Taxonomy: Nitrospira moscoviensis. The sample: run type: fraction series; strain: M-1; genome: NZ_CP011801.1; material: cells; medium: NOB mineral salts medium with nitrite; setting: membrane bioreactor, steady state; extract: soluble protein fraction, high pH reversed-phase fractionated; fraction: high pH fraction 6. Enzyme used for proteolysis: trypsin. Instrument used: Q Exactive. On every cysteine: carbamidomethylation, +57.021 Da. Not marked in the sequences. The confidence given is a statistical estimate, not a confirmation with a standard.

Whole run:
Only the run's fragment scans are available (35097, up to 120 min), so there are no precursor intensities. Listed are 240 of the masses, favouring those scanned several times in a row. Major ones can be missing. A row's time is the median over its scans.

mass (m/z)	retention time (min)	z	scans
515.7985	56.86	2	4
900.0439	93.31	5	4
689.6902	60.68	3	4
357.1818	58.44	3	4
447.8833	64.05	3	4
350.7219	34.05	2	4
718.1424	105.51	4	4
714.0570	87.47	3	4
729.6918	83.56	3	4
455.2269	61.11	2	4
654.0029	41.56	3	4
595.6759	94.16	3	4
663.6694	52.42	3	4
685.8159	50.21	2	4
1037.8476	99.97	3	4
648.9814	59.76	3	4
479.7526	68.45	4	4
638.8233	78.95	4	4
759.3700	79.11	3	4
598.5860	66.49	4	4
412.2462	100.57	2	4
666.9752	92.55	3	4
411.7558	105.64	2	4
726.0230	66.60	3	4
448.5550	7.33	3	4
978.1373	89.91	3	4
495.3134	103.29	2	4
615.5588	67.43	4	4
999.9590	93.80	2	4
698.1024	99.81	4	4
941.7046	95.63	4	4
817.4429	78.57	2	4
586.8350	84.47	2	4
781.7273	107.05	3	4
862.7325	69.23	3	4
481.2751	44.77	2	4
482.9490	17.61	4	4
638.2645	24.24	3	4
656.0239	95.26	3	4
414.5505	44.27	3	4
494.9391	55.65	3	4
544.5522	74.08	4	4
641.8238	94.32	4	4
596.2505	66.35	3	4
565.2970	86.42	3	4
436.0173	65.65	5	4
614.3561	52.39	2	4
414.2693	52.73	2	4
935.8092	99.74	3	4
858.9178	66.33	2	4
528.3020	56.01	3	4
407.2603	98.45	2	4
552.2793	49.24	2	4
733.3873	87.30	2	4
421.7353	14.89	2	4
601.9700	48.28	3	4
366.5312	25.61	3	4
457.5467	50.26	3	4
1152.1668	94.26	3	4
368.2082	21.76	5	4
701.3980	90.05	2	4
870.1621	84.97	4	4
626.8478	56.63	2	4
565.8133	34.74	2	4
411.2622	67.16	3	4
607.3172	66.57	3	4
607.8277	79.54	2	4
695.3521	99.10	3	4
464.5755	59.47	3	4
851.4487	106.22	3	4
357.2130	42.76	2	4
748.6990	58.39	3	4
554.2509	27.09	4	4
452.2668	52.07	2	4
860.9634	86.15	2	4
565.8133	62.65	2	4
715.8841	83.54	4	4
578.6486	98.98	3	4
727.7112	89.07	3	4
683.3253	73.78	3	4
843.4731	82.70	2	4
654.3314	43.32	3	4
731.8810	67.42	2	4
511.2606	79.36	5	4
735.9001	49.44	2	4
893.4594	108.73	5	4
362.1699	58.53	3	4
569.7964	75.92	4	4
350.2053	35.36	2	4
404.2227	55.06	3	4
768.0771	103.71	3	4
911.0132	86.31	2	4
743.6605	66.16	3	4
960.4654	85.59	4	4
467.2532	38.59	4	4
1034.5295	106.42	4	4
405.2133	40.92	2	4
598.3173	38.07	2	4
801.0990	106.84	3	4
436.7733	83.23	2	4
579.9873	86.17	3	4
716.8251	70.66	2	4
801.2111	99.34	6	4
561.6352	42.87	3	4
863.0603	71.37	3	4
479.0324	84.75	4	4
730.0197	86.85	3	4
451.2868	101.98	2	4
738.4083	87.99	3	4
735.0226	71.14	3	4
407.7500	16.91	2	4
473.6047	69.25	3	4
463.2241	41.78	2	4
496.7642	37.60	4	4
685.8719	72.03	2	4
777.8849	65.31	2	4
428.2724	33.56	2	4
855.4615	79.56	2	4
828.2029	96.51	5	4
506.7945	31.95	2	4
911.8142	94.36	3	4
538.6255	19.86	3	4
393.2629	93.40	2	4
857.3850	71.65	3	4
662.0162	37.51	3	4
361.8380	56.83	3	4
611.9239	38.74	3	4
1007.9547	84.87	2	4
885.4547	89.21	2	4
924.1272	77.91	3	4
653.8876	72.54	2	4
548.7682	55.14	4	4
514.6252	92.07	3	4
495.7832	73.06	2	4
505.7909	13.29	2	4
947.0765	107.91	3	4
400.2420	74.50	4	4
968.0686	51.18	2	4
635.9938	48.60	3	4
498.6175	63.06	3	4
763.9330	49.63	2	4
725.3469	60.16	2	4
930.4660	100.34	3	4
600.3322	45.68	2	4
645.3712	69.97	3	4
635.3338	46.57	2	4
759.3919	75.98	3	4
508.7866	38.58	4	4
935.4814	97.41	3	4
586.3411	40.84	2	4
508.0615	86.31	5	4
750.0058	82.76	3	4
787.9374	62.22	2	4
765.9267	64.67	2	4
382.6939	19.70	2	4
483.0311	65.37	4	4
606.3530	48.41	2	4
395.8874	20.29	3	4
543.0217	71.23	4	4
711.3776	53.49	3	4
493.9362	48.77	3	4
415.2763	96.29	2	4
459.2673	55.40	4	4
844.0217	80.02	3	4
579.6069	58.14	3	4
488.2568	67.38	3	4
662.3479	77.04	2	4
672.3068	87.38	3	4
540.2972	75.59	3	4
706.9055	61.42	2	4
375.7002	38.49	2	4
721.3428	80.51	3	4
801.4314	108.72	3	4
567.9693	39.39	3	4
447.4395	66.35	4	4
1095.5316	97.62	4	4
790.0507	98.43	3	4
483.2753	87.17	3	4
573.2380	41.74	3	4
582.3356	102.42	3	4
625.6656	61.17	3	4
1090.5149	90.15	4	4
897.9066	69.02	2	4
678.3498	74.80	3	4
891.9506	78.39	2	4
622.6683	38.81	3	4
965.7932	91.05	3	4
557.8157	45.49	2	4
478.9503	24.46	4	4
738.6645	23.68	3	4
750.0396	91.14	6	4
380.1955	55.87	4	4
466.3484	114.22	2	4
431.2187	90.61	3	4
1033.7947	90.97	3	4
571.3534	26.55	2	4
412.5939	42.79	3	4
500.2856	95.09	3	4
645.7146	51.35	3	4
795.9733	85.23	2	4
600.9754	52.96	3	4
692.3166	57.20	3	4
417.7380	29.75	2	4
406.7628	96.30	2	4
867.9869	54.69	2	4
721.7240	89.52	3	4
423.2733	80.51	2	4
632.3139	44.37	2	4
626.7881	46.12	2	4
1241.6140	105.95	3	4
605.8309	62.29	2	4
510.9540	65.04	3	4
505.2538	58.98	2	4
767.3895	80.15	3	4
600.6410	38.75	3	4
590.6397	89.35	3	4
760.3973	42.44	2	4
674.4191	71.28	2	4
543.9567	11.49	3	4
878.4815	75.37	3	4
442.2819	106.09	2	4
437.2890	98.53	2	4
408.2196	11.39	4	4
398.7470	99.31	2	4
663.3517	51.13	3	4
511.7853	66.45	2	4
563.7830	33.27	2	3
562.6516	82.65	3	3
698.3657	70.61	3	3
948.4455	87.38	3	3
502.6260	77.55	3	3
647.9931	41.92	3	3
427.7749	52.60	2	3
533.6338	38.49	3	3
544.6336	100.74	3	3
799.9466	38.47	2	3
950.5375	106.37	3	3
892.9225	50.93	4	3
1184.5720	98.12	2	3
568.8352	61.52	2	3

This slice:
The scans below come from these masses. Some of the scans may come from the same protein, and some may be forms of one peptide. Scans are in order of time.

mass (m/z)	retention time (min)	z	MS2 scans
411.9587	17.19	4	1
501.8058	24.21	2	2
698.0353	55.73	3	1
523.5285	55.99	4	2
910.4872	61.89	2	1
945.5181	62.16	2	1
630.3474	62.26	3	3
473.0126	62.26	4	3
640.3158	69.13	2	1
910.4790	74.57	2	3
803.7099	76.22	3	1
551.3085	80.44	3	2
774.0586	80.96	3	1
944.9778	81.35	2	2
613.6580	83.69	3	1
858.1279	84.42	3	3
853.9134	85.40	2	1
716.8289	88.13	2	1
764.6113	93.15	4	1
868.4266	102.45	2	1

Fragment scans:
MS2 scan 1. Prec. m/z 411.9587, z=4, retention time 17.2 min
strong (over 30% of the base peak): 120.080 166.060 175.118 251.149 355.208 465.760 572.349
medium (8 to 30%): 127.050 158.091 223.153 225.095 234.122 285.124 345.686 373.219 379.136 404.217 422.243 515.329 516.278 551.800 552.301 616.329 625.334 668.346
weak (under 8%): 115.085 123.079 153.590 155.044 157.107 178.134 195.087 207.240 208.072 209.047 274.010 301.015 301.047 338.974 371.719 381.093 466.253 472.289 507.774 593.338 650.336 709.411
Peptide call: GNSHFATSTNRVPTR (99%)
Protein: GTPase Obg (obg, A0A0K2GA07)
Peak assignments: 120.080 is immonium F | 155.044 is b_2-NH3 | 157.107 is y_1-H2O | 158.091 is y_1-NH3 | 175.118 is y_1 | 355.208 is y_3-H2O | 371.719 is y_6^2 | 373.219 is y_3 | 379.136 is b_4-NH3 | 422.243 is y_7^2 | 465.760 is y_8^2 | 472.289 is y_4 | 507.774 is y_9-NH3^2 | 516.278 is y_9^2 | 551.800 is y_10^2 | 552.301 is y_10^2+i | 616.329 is y_11-H2O^2 | 625.334 is y_11^2

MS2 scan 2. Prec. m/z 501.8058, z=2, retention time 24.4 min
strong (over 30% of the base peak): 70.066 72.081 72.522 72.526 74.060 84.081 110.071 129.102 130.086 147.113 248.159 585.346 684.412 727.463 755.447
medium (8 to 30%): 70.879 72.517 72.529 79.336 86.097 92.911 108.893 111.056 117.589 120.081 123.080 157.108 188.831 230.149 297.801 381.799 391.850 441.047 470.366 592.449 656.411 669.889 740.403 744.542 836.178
Peptide call: RPFAIVATK (99%)
Protein: GTPase Obg (obg, A0A0K2GA07)
Peak assignments: 70.066 is immonium P | 72.081 is immonium V | 74.060 is immonium T | 84.081 is immonium K-NH3 | 86.097 is immonium L/I | 120.081 is immonium F | 129.102 is y_1-H2O | 130.086 is y_1-NH3 | 147.113 is y_1 | 230.149 is y_2-H2O | 248.159 is y_2 | 585.346 is b_5 | 684.412 is b_6 | 755.447 is b_7

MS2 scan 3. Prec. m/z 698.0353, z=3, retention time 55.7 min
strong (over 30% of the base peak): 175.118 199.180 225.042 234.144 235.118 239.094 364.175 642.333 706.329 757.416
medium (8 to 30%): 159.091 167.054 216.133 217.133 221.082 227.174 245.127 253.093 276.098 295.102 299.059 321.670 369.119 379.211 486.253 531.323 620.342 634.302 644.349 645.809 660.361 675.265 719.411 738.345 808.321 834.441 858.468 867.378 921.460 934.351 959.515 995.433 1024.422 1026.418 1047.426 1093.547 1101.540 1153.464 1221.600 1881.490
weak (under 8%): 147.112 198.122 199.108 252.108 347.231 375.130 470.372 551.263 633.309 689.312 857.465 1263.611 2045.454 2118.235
Peptide call: ILGAIHNNMEQIPELKDR at M+1 (85%)
Protein: TFIIS N-terminal domain-containing protein (NITMOv2_1136, A0A0K2GAD6)
Peak assignments: 175.118 is y_1 | 199.180 is a_2 | 227.174 is b_2 | 375.130 is internal NME | 379.211 is y_6^2 | 486.253 is internal ELKD | 531.323 is y_4 | 660.361 is y_5 | 719.411 is b_7 | 757.416 is y_6 | 1093.547 is b_10 | 1221.600 is b_11

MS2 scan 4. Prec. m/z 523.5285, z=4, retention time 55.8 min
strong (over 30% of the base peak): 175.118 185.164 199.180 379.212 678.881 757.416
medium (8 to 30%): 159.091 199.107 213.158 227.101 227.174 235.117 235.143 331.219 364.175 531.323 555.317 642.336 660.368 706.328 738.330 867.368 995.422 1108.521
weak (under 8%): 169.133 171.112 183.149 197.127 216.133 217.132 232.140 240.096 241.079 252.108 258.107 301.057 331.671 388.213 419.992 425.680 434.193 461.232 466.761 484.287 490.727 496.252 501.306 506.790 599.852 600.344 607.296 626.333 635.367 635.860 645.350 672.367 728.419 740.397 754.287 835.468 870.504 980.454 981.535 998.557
Peptide call: ILGAIHNNMEQIPELKDR (90%)
Protein: TFIIS N-terminal domain-containing protein (NITMOv2_1136, A0A0K2GAD6)
Peak assignments: 175.118 is y_1 | 199.180 is a_2 | 227.174 is b_2 | 379.212 is y_6^2 | 496.252 is y_12^3 | 531.323 is y_4 | 660.368 is y_5 | 740.397 is y_6-NH3 | 757.416 is y_6 | 870.504 is y_7 | 981.535 is y_8-NH3 | 998.557 is y_8

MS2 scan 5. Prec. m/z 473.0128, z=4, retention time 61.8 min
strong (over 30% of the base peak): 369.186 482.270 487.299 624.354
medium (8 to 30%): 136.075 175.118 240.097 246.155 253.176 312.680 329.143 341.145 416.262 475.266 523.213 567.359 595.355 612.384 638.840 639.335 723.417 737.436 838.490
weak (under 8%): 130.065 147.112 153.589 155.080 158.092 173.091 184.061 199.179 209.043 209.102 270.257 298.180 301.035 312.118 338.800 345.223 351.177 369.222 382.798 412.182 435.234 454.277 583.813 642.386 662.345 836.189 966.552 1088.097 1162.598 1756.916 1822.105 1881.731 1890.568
Peptide call: RPDLLQAEQTLHAAVAR (99%)
Protein: RND efflux system, outer membrane factor lipoprotein (ttgC, A0A0K2G6B8)
Peak assignments: 158.092 is y_1-NH3 | 175.118 is y_1 | 209.102 is internal HA | 246.155 is y_2 | 298.180 is b_5^2 | 312.680 is y_6^2 | 329.143 is internal QAE | 345.223 is y_3 | 351.177 is b_3-H2O | 369.186 is b_3 | 369.222 is y_7^2 | 416.262 is y_4 | 454.277 is a_4 | 475.266 is y_9-NH3^2 | 482.270 is b_4 | 487.299 is y_5 | 567.359 is a_5 | 583.813 is y_11^2 | 595.355 is b_5 | 624.354 is y_6 | 638.840 is y_12-H2O^2 | 639.335 is y_12-NH3^2 | 723.417 is b_6 | 737.436 is y_7 | 838.490 is y_8 | 966.552 is y_9

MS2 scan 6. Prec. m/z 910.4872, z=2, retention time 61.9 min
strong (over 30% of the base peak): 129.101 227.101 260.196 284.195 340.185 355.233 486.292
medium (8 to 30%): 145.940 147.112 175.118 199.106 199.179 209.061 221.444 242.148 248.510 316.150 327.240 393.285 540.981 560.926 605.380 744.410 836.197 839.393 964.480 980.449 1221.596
Peptide call: ILGAIHNNMEQIPELK (90%)
Protein: TFIIS N-terminal domain-containing protein (NITMOv2_1136, A0A0K2GAD6)
Peak assignments: 129.101 is y_1-H2O | 147.112 is y_1 | 199.106 is internal PE-CO | 199.179 is a_2 | 227.101 is internal PE | 242.148 is internal QI | 260.196 is y_2 | 284.195 is b_3 | 327.240 is a_4 | 340.185 is internal IPE | 355.233 is b_4 | 486.292 is y_4 | 605.380 is b_6 | 1221.596 is b_11

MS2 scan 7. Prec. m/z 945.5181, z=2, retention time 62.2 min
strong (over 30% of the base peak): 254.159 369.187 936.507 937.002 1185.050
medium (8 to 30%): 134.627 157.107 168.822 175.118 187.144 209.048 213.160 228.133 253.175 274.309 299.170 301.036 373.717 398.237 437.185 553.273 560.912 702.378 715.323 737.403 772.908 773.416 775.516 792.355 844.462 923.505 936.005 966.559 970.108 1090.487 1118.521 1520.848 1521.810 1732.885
Peptide call: RPDLLQAEQTLHAAVAR at M+1 (70%)
Protein: RND efflux system, outer membrane factor lipoprotein (ttgC, A0A0K2G6B8), if the peptide is right
Peak assignments: 157.107 is y_1-H2O | 175.118 is y_1 | 254.159 is b_2 | 369.187 is b_3 | 737.403 is b_13^2 | 772.908 is b_14^2 | 773.416 is b_14^2+i | 923.505 is b_8 | 936.005 is parent-H2O^2 | 936.507 is parent-NH3^2 | 937.002 is parent-NH3^2+i | 966.559 is y_9 | 1520.848 is y_14

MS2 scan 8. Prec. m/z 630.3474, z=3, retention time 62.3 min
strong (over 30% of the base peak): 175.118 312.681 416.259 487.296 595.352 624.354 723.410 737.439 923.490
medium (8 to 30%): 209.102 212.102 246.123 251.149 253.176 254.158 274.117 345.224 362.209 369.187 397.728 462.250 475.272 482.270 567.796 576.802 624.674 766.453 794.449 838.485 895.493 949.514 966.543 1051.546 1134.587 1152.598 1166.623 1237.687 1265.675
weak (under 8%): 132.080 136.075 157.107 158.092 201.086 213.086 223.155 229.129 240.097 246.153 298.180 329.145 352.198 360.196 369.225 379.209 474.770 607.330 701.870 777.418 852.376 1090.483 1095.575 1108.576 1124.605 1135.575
The same neutral mass as scan 5, at another charge and at about the same time. Recurring here: that scan's y_4, y_5, y_6, y_6^2, y_7, y_7^2, y_8 and y_9.
Peptide call: RPDLLQAEQTLHAAVAR (99%)
Protein: RND efflux system, outer membrane factor lipoprotein (ttgC, A0A0K2G6B8)
Peak assignments: 157.107 is y_1-H2O | 158.092 is y_1-NH3 | 175.118 is y_1 | 201.086 is internal AE | 209.102 is internal HA | 213.086 is internal PD | 223.155 is internal LH-CO | 229.129 is y_2-NH3 | 246.153 is y_2 | 251.149 is internal LH | 254.158 is b_2 | 298.180 is b_5^2 | 312.681 is y_6^2 | 329.145 is internal QAE | 345.224 is y_3 | 352.198 is internal TLH | 362.209 is b_6^2 | 369.187 is b_3 | 369.225 is y_7^2 | 379.209 is internal HAAV | 397.728 is b_7^2 | 416.259 is y_4 | 462.250 is b_8^2 | 474.770 is y_9-H2O^2 | 482.270 is b_4 | 487.296 is y_5 | 567.796 is b_10-H2O^2 | 576.802 is b_10^2 | 595.352 is b_5 | 607.330 is y_6-NH3 | 624.354 is y_6 | 624.674 is parent-NH3^3 | 701.870 is b_12^2 | 723.410 is b_6 | 737.439 is y_7 | 766.453 is a_7 | 777.418 is b_7-NH3 | 794.449 is b_7 | 838.485 is y_8 | 895.493 is a_8 | 923.490 is b_8 | 949.514 is y_9-NH3 | 966.543 is y_9 | 1051.546 is b_9 | 1095.575 is y_10 | 1124.605 is a_10 | 1134.587 is b_10-H2O | 1135.575 is b_10-NH3 | 1152.598 is b_10 | 1166.623 is y_11 | 1237.687 is a_11 | 1265.675 is b_11

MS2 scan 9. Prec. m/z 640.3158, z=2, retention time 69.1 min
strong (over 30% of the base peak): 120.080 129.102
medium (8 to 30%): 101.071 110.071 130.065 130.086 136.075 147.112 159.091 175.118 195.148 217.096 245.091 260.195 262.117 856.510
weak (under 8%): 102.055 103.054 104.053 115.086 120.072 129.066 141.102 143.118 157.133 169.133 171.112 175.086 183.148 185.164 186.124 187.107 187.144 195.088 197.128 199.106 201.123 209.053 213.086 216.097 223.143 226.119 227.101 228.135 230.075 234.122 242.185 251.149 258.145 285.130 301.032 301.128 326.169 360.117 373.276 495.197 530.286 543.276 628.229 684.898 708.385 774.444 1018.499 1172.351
Peptide call: FNDEWNTILK (99%)
Protein: Ferredoxin (NITMOv2_0694, A0A0K2G870)
Peak assignments: 102.055 is immonium E | 120.080 is immonium F | 129.102 is y_1-H2O | 130.086 is y_1-NH3 | 147.112 is y_1 | 159.091 is immonium W | 234.122 is a_2 | 242.185 is y_2-H2O | 245.091 is b_2-NH3 | 260.195 is y_2 | 262.117 is b_2 | 360.117 is b_3-NH3 | 373.276 is y_3 | 774.444 is y_6

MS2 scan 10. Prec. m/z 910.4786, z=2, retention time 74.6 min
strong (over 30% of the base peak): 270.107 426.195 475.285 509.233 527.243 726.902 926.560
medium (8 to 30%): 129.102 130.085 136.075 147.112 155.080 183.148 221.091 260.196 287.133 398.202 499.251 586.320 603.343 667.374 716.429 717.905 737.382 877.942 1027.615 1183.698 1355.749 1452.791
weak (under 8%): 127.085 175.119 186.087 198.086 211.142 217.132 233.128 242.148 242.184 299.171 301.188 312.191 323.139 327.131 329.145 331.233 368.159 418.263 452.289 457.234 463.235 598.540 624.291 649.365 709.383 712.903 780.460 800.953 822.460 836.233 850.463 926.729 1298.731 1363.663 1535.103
Peptide call: unassigned

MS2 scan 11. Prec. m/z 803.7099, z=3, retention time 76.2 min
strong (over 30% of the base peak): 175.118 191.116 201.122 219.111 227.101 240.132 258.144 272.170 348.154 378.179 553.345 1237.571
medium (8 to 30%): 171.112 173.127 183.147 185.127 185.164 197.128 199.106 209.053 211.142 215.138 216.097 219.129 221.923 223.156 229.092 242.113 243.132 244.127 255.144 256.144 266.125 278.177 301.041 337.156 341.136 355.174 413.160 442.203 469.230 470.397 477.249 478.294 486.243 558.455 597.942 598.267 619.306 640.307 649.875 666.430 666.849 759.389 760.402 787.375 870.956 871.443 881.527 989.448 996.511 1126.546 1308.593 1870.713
Peptide call: LSGAMGTFAHQAPEIEEYVCAK (90%)
Protein: Adenylosuccinate lyase (purB, A0A0K2G9V1)
Peak assignments: 173.127 is a_2 | 201.122 is b_2 | 216.097 is internal SGA | 240.132 is b_3-H2O | 258.144 is b_3 | 378.179 is y_3 | 469.230 is internal PEIE | 477.249 is y_4 | 598.267 is internal PEIEE | 640.307 is y_5 | 787.375 is y_13^2 | 1237.571 is y_10 | 1308.593 is y_11

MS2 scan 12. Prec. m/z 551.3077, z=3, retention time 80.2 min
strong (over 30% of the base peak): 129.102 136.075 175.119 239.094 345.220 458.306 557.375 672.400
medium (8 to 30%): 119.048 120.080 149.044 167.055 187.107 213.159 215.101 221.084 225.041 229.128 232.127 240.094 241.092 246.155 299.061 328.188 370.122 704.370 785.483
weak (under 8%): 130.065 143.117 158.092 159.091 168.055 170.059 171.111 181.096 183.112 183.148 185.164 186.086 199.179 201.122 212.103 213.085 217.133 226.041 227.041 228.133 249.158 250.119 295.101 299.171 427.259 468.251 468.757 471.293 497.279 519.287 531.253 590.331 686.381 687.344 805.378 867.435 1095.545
Peptide call: YKGGLANYLDVLVAR (99%)
Protein: RND efflux system, outer membrane factor lipoprotein (ttgC, A0A0K2G6B8)
Peak assignments: 136.075 is immonium Y | 143.117 is internal GL-CO | 158.092 is y_1-NH3 | 171.111 is internal GL | 175.119 is y_1 | 185.164 is internal VL-CO | 186.086 is internal AN | 187.107 is internal DV-CO | 213.159 is internal VL | 215.101 is internal DV | 228.133 is internal GGL | 229.128 is y_2-NH3 | 246.155 is y_2 | 299.171 is internal LAN | 328.188 is y_6-NH3^2 | 345.220 is y_3 | 458.306 is y_4 | 519.287 is b_5 | 557.375 is y_5 | 590.331 is b_6 | 672.400 is y_6 | 687.344 is b_7-NH3 | 704.370 is b_7 | 785.483 is y_7 | 867.435 is b_8 | 1095.545 is b_10

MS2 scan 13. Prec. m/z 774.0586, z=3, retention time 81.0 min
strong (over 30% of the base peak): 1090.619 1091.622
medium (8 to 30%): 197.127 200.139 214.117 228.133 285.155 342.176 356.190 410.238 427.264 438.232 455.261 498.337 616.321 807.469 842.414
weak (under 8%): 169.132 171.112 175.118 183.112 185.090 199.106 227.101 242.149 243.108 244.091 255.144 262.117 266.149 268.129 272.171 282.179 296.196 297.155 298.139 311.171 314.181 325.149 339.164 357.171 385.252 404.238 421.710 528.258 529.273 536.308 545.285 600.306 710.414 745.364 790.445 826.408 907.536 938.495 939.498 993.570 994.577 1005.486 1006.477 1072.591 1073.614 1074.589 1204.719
Peptide call: LQDPKQDLFNLYPEAPLCR at M+3 (98%)
Protein: Ferredoxin (NITMOv2_0694, A0A0K2G870)
Peak assignments: 175.118 is y_1 | 242.149 is b_2 | 339.164 is b_3-H2O | 357.171 is b_3 | 421.710 is y_7^2 | 528.258 is y_4-NH3 | 545.285 is y_4 | 600.306 is b_10^2 | 616.321 is y_5 | 745.364 is y_6 | 842.414 is y_7 | 938.495 is b_8 | 939.498 is b_8+i | 1005.486 is y_8

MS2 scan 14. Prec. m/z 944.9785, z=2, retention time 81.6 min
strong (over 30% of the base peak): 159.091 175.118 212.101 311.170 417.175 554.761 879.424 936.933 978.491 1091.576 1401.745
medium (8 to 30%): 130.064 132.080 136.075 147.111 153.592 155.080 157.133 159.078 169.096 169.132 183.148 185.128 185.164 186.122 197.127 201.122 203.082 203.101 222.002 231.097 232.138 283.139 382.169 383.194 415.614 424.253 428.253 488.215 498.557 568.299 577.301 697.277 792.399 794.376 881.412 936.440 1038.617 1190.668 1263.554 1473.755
Peptide call: TEWAPNVLVSGSAPTFGR (99%)
Protein: RND efflux system, outer membrane factor lipoprotein (ttgC, A0A0K2G6B8)
Peak assignments: 159.091 is immonium W | 169.096 is internal AP | 175.118 is y_1 | 203.101 is a_2 | 212.101 is internal PN | 231.097 is b_2 | 232.138 is y_2 | 283.139 is internal APN | 311.170 is internal PNV | 417.175 is b_3 | 424.253 is internal PNVL | 488.215 is b_4 | 577.301 is y_5 | 792.399 is y_8 | 879.424 is y_9 | 978.491 is y_10 | 1091.576 is y_11 | 1190.668 is y_12 | 1401.745 is y_14

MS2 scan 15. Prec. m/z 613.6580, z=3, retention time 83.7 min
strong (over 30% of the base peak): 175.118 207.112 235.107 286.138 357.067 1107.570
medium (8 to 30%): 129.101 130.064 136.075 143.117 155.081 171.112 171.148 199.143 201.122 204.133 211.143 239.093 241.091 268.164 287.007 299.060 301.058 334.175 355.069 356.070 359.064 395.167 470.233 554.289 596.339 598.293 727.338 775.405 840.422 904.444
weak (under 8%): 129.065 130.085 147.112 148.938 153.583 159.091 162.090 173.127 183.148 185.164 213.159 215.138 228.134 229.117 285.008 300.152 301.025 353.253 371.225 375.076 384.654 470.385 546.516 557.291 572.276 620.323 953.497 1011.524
Peptide call: SFVVADIPGLIEGAHEGK (99%)
Protein: GTPase Obg (obg, A0A0K2GA07)
Peak assignments: 129.101 is y_1-H2O | 130.085 is y_1-NH3 | 147.112 is y_1 | 204.133 is y_2 | 207.112 is a_2 | 235.107 is b_2 | 268.164 is internal IPG | 286.138 is internal VAD | 300.152 is internal ADI | 334.175 is b_3 | 395.167 is internal EGAH | 470.233 is y_4 | 554.289 is y_11^2 | 598.293 is y_6 | 727.338 is y_7 | 840.422 is y_8 | 953.497 is y_9 | 1107.570 is y_11

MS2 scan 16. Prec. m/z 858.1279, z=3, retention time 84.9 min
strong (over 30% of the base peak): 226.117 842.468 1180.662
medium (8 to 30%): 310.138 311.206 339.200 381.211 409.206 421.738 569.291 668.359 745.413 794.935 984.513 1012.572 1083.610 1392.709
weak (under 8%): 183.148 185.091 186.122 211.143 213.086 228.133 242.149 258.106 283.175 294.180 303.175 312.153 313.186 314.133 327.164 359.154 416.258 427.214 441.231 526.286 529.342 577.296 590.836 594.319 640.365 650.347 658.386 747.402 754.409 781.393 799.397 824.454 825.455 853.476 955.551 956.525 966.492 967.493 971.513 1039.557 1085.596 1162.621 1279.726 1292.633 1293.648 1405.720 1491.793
Peptide call: GKPLTEQVMPPDVPAGLPSELLQR (99%)
Protein: RND efflux system, outer membrane factor lipoprotein (ttgC, A0A0K2G6B8)
Peak assignments: 183.148 is internal PL-CO | 185.091 is internal PS | 186.122 is b_2 | 211.143 is internal PL | 213.086 is internal PD | 226.117 is internal PAG | 228.133 is internal QV | 242.149 is internal LQ | 258.106 is internal EQ | 283.175 is b_3 | 303.175 is y_2 | 310.138 is internal PPD | 312.153 is internal PDV | 314.133 is internal PSE | 339.200 is internal PAGL | 359.154 is internal TEQ | 409.206 is internal PPDV | 416.258 is y_3 | 421.738 is y_7^2 | 427.214 is internal LPSE | 441.231 is internal PLTE | 529.342 is y_4 | 569.291 is internal PLTEQ | 577.296 is internal PPDVPA | 590.836 is y_11^2 | 640.365 is y_12^2 | 658.386 is y_5 | 668.359 is internal PLTEQV | 745.413 is y_6 | 754.409 is b_7 | 794.935 is y_15^2 | 824.454 is y_7-H2O | 842.468 is y_7 | 853.476 is b_8 | 955.551 is y_8 | 967.493 is b_9-NH3 | 984.513 is b_9 | 1012.572 is y_9 | 1083.610 is y_10 | 1180.662 is y_11 | 1279.726 is y_12 | 1293.648 is b_12 | 1392.709 is b_13

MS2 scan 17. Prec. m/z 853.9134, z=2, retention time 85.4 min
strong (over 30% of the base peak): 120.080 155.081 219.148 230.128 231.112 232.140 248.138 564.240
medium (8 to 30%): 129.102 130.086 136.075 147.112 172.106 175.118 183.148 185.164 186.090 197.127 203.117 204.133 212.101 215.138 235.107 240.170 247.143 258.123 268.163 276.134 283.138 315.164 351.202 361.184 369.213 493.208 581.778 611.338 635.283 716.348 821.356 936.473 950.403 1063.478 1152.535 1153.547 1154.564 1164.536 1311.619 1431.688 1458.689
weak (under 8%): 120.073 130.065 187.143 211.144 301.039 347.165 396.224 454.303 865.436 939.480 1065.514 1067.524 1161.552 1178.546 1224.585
Peptide call: QFPGLTLEWAACEGK (99%)
Protein: TFIIS N-terminal domain-containing protein (NITMOv2_1136, A0A0K2GAD6)
Peak assignments: 120.080 is immonium F | 129.102 is y_1-H2O | 130.086 is y_1-NH3 | 147.112 is y_1 | 204.133 is y_2 | 248.138 is a_2 | 258.123 is b_2-H2O | 268.163 is internal PGL | 276.134 is b_2 | 315.164 is y_3-H2O | 369.213 is internal PGLT | 493.208 is y_4 | 564.240 is y_5 | 611.338 is internal PGLTLE | 635.283 is y_6 | 716.348 is y_13^2 | 821.356 is y_7 | 950.403 is y_8 | 1063.478 is y_9 | 1164.536 is y_10 | 1431.688 is y_13
Probable co-eluting peptide: FVFSASEAYLIEDGR (2+, m/z 852.41): 175.118 is y_1 | 232.140 is y_2 | 247.143 is b_2 | 347.165 is y_3 | 865.436 is y_7 | 936.473 is y_8 | 1065.514 is y_9

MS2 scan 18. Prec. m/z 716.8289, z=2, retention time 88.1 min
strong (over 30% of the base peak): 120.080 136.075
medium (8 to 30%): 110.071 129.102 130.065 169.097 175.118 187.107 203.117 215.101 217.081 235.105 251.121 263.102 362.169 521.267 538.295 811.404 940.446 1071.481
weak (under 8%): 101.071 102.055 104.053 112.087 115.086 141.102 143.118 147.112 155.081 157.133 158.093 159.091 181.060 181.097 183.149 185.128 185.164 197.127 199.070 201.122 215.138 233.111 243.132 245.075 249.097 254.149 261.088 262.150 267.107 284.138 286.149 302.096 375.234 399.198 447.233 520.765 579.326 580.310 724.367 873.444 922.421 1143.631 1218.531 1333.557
Peptide call: VDFMESWYLSR (99%)
Protein: Uncharacterized protein (NITMOv2_1002, A0A0K2G9A6)
Peak assignments: 102.055 is immonium E | 104.053 is immonium M | 112.087 is immonium R-NH3 | 120.080 is immonium F | 136.075 is immonium Y | 158.093 is y_1-NH3 | 159.091 is immonium W | 175.118 is y_1 | 187.107 is a_2 | 199.070 is internal ES-H2O | 201.122 is internal LS | 215.101 is b_2 | 217.081 is internal ES | 235.105 is internal DF-CO | 261.088 is internal ME | 262.150 is y_2 | 263.102 is internal DF | 362.169 is b_3 | 375.234 is y_3 | 521.267 is y_4-NH3 | 538.295 is y_4 | 724.367 is y_5 | 811.404 is y_6 | 940.446 is y_7 | 1071.481 is y_8

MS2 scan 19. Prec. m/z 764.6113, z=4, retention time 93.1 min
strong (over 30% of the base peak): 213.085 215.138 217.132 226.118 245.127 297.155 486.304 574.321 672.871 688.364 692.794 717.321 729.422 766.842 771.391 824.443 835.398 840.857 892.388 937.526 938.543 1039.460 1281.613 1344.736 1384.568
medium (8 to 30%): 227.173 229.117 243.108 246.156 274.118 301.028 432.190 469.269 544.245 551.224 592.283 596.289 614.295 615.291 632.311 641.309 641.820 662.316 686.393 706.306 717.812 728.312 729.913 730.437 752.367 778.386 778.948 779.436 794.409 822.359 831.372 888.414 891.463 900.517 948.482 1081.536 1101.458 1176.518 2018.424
Peptide call: GKMDLSPFTTTTLEVGAEHFWNSSENR at M+1 (90%)
Protein: Uncharacterized protein (NITMOv2_1002, A0A0K2G9A6)
Peak assignments: 432.190 is b_4 | 592.283 is y_15^3 | 614.295 is b_6-H2O | 615.291 is b_6-NH3 | 632.311 is b_6 | 706.306 is y_6 | 717.321 is y_12^2 | 766.842 is y_13^2 | 822.359 is y_14-H2O^2 | 831.372 is y_14^2 | 892.388 is y_7 | 1039.460 is y_8 | 1176.518 is y_9

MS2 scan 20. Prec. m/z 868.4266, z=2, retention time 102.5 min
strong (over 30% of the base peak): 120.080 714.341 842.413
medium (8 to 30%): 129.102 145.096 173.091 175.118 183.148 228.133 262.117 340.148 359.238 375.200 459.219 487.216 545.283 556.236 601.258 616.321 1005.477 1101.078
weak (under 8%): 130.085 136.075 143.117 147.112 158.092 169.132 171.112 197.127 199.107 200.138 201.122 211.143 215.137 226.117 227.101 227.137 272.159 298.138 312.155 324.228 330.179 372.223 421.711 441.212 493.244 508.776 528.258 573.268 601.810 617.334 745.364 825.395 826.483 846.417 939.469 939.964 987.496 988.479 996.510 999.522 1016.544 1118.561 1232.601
Peptide call: QDLFNLYPEAPLCR (99%)
Protein: Ferredoxin (NITMOv2_0694, A0A0K2G870)
Peak assignments: 120.080 is immonium F | 136.075 is immonium Y | 158.092 is y_1-NH3 | 175.118 is y_1 | 183.148 is internal PL-CO | 199.107 is internal PE-CO | 200.138 is internal NL-CO | 211.143 is internal PL | 227.101 is internal PE | 228.133 is internal NL | 262.117 is internal FN | 298.138 is internal PEA | 340.148 is b_3-NH3 | 375.200 is internal LFN | 421.711 is y_7^2 | 487.216 is b_4-NH3 | 528.258 is y_4-NH3 | 545.283 is y_4 | 601.258 is b_5-NH3 | 616.321 is y_5 | 714.341 is b_6-NH3 | 745.364 is y_6 | 825.395 is y_7-NH3 | 842.413 is y_7 | 1005.477 is y_8 | 1118.561 is y_9 | 1232.601 is y_10

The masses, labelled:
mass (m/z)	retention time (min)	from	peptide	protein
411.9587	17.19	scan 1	GNSHFATSTNRVPTR	obg
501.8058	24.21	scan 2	RPFAIVATK	obg
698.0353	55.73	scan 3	ILGAIHNNMEQIPELKDR at M+1	TFIIS N-terminal domain-containing protein (A0A0K2GAD6)
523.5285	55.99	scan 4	ILGAIHNNMEQIPELKDR	TFIIS N-terminal domain-containing protein (A0A0K2GAD6)
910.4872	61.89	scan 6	ILGAIHNNMEQIPELK	TFIIS N-terminal domain-containing protein (A0A0K2GAD6)
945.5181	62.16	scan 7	RPDLLQAEQTLHAAVAR at M+1 (uncertain)	ttgC, if the peptide is right
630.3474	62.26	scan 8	RPDLLQAEQTLHAAVAR	ttgC
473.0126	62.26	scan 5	RPDLLQAEQTLHAAVAR	ttgC
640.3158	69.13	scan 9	FNDEWNTILK	Ferredoxin (A0A0K2G870)
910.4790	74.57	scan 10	unassigned	-
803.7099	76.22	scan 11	LSGAMGTFAHQAPEIEEYVCAK	purB
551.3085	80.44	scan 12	YKGGLANYLDVLVAR	ttgC
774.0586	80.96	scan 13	LQDPKQDLFNLYPEAPLCR at M+3	Ferredoxin (A0A0K2G870)
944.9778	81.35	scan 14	TEWAPNVLVSGSAPTFGR	ttgC
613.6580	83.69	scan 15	SFVVADIPGLIEGAHEGK	obg
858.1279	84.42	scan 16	GKPLTEQVMPPDVPAGLPSELLQR	ttgC
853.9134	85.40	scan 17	QFPGLTLEWAACEGK	TFIIS N-terminal domain-containing protein (A0A0K2GAD6)
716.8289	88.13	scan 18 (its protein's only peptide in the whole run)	VDFMESWYLSR	Uncharacterized protein (A0A0K2G9A6) (rests on one peptide)
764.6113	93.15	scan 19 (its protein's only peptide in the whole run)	GKMDLSPFTTTTLEVGAEHFWNSSENR at M+1	Uncharacterized protein (A0A0K2G9A6) (rests on one peptide)
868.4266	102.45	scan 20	QDLFNLYPEAPLCR	Ferredoxin (A0A0K2G870)

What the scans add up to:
- Scans 1, 2 and 15: 3 peptides of GTPase Obg (obg, A0A0K2GA07). These scans cover residues 125-139, 207-224 and 275-283 of its 341 residues.
- Scans 3, 4, 6 and 17: 3 peptides of TFIIS N-terminal domain-containing protein (NITMOv2_1136, A0A0K2GAD6). These scans cover residues 19-33 and 111-128 of its 137 residues.
- Scans 5, 8, 12, 14 and 16: 4 peptides of RND efflux system, outer membrane factor lipoprotein (ttgC, A0A0K2G6B8). These scans cover residues 99-116, 263-303 and 419-433 of its 478 residues. Scan 7 may belong here too.
- Scans 9, 13 and 20: 3 peptides of Ferredoxin (NITMOv2_0694, A0A0K2G870). These scans cover residues 109-127 and 214-223 of its 237 residues.
- Scans 18 and 19: 2 peptides of Uncharacterized protein (NITMOv2_1002, A0A0K2G9A6). These scans cover residues 24-34 and 244-270 of its 526 residues.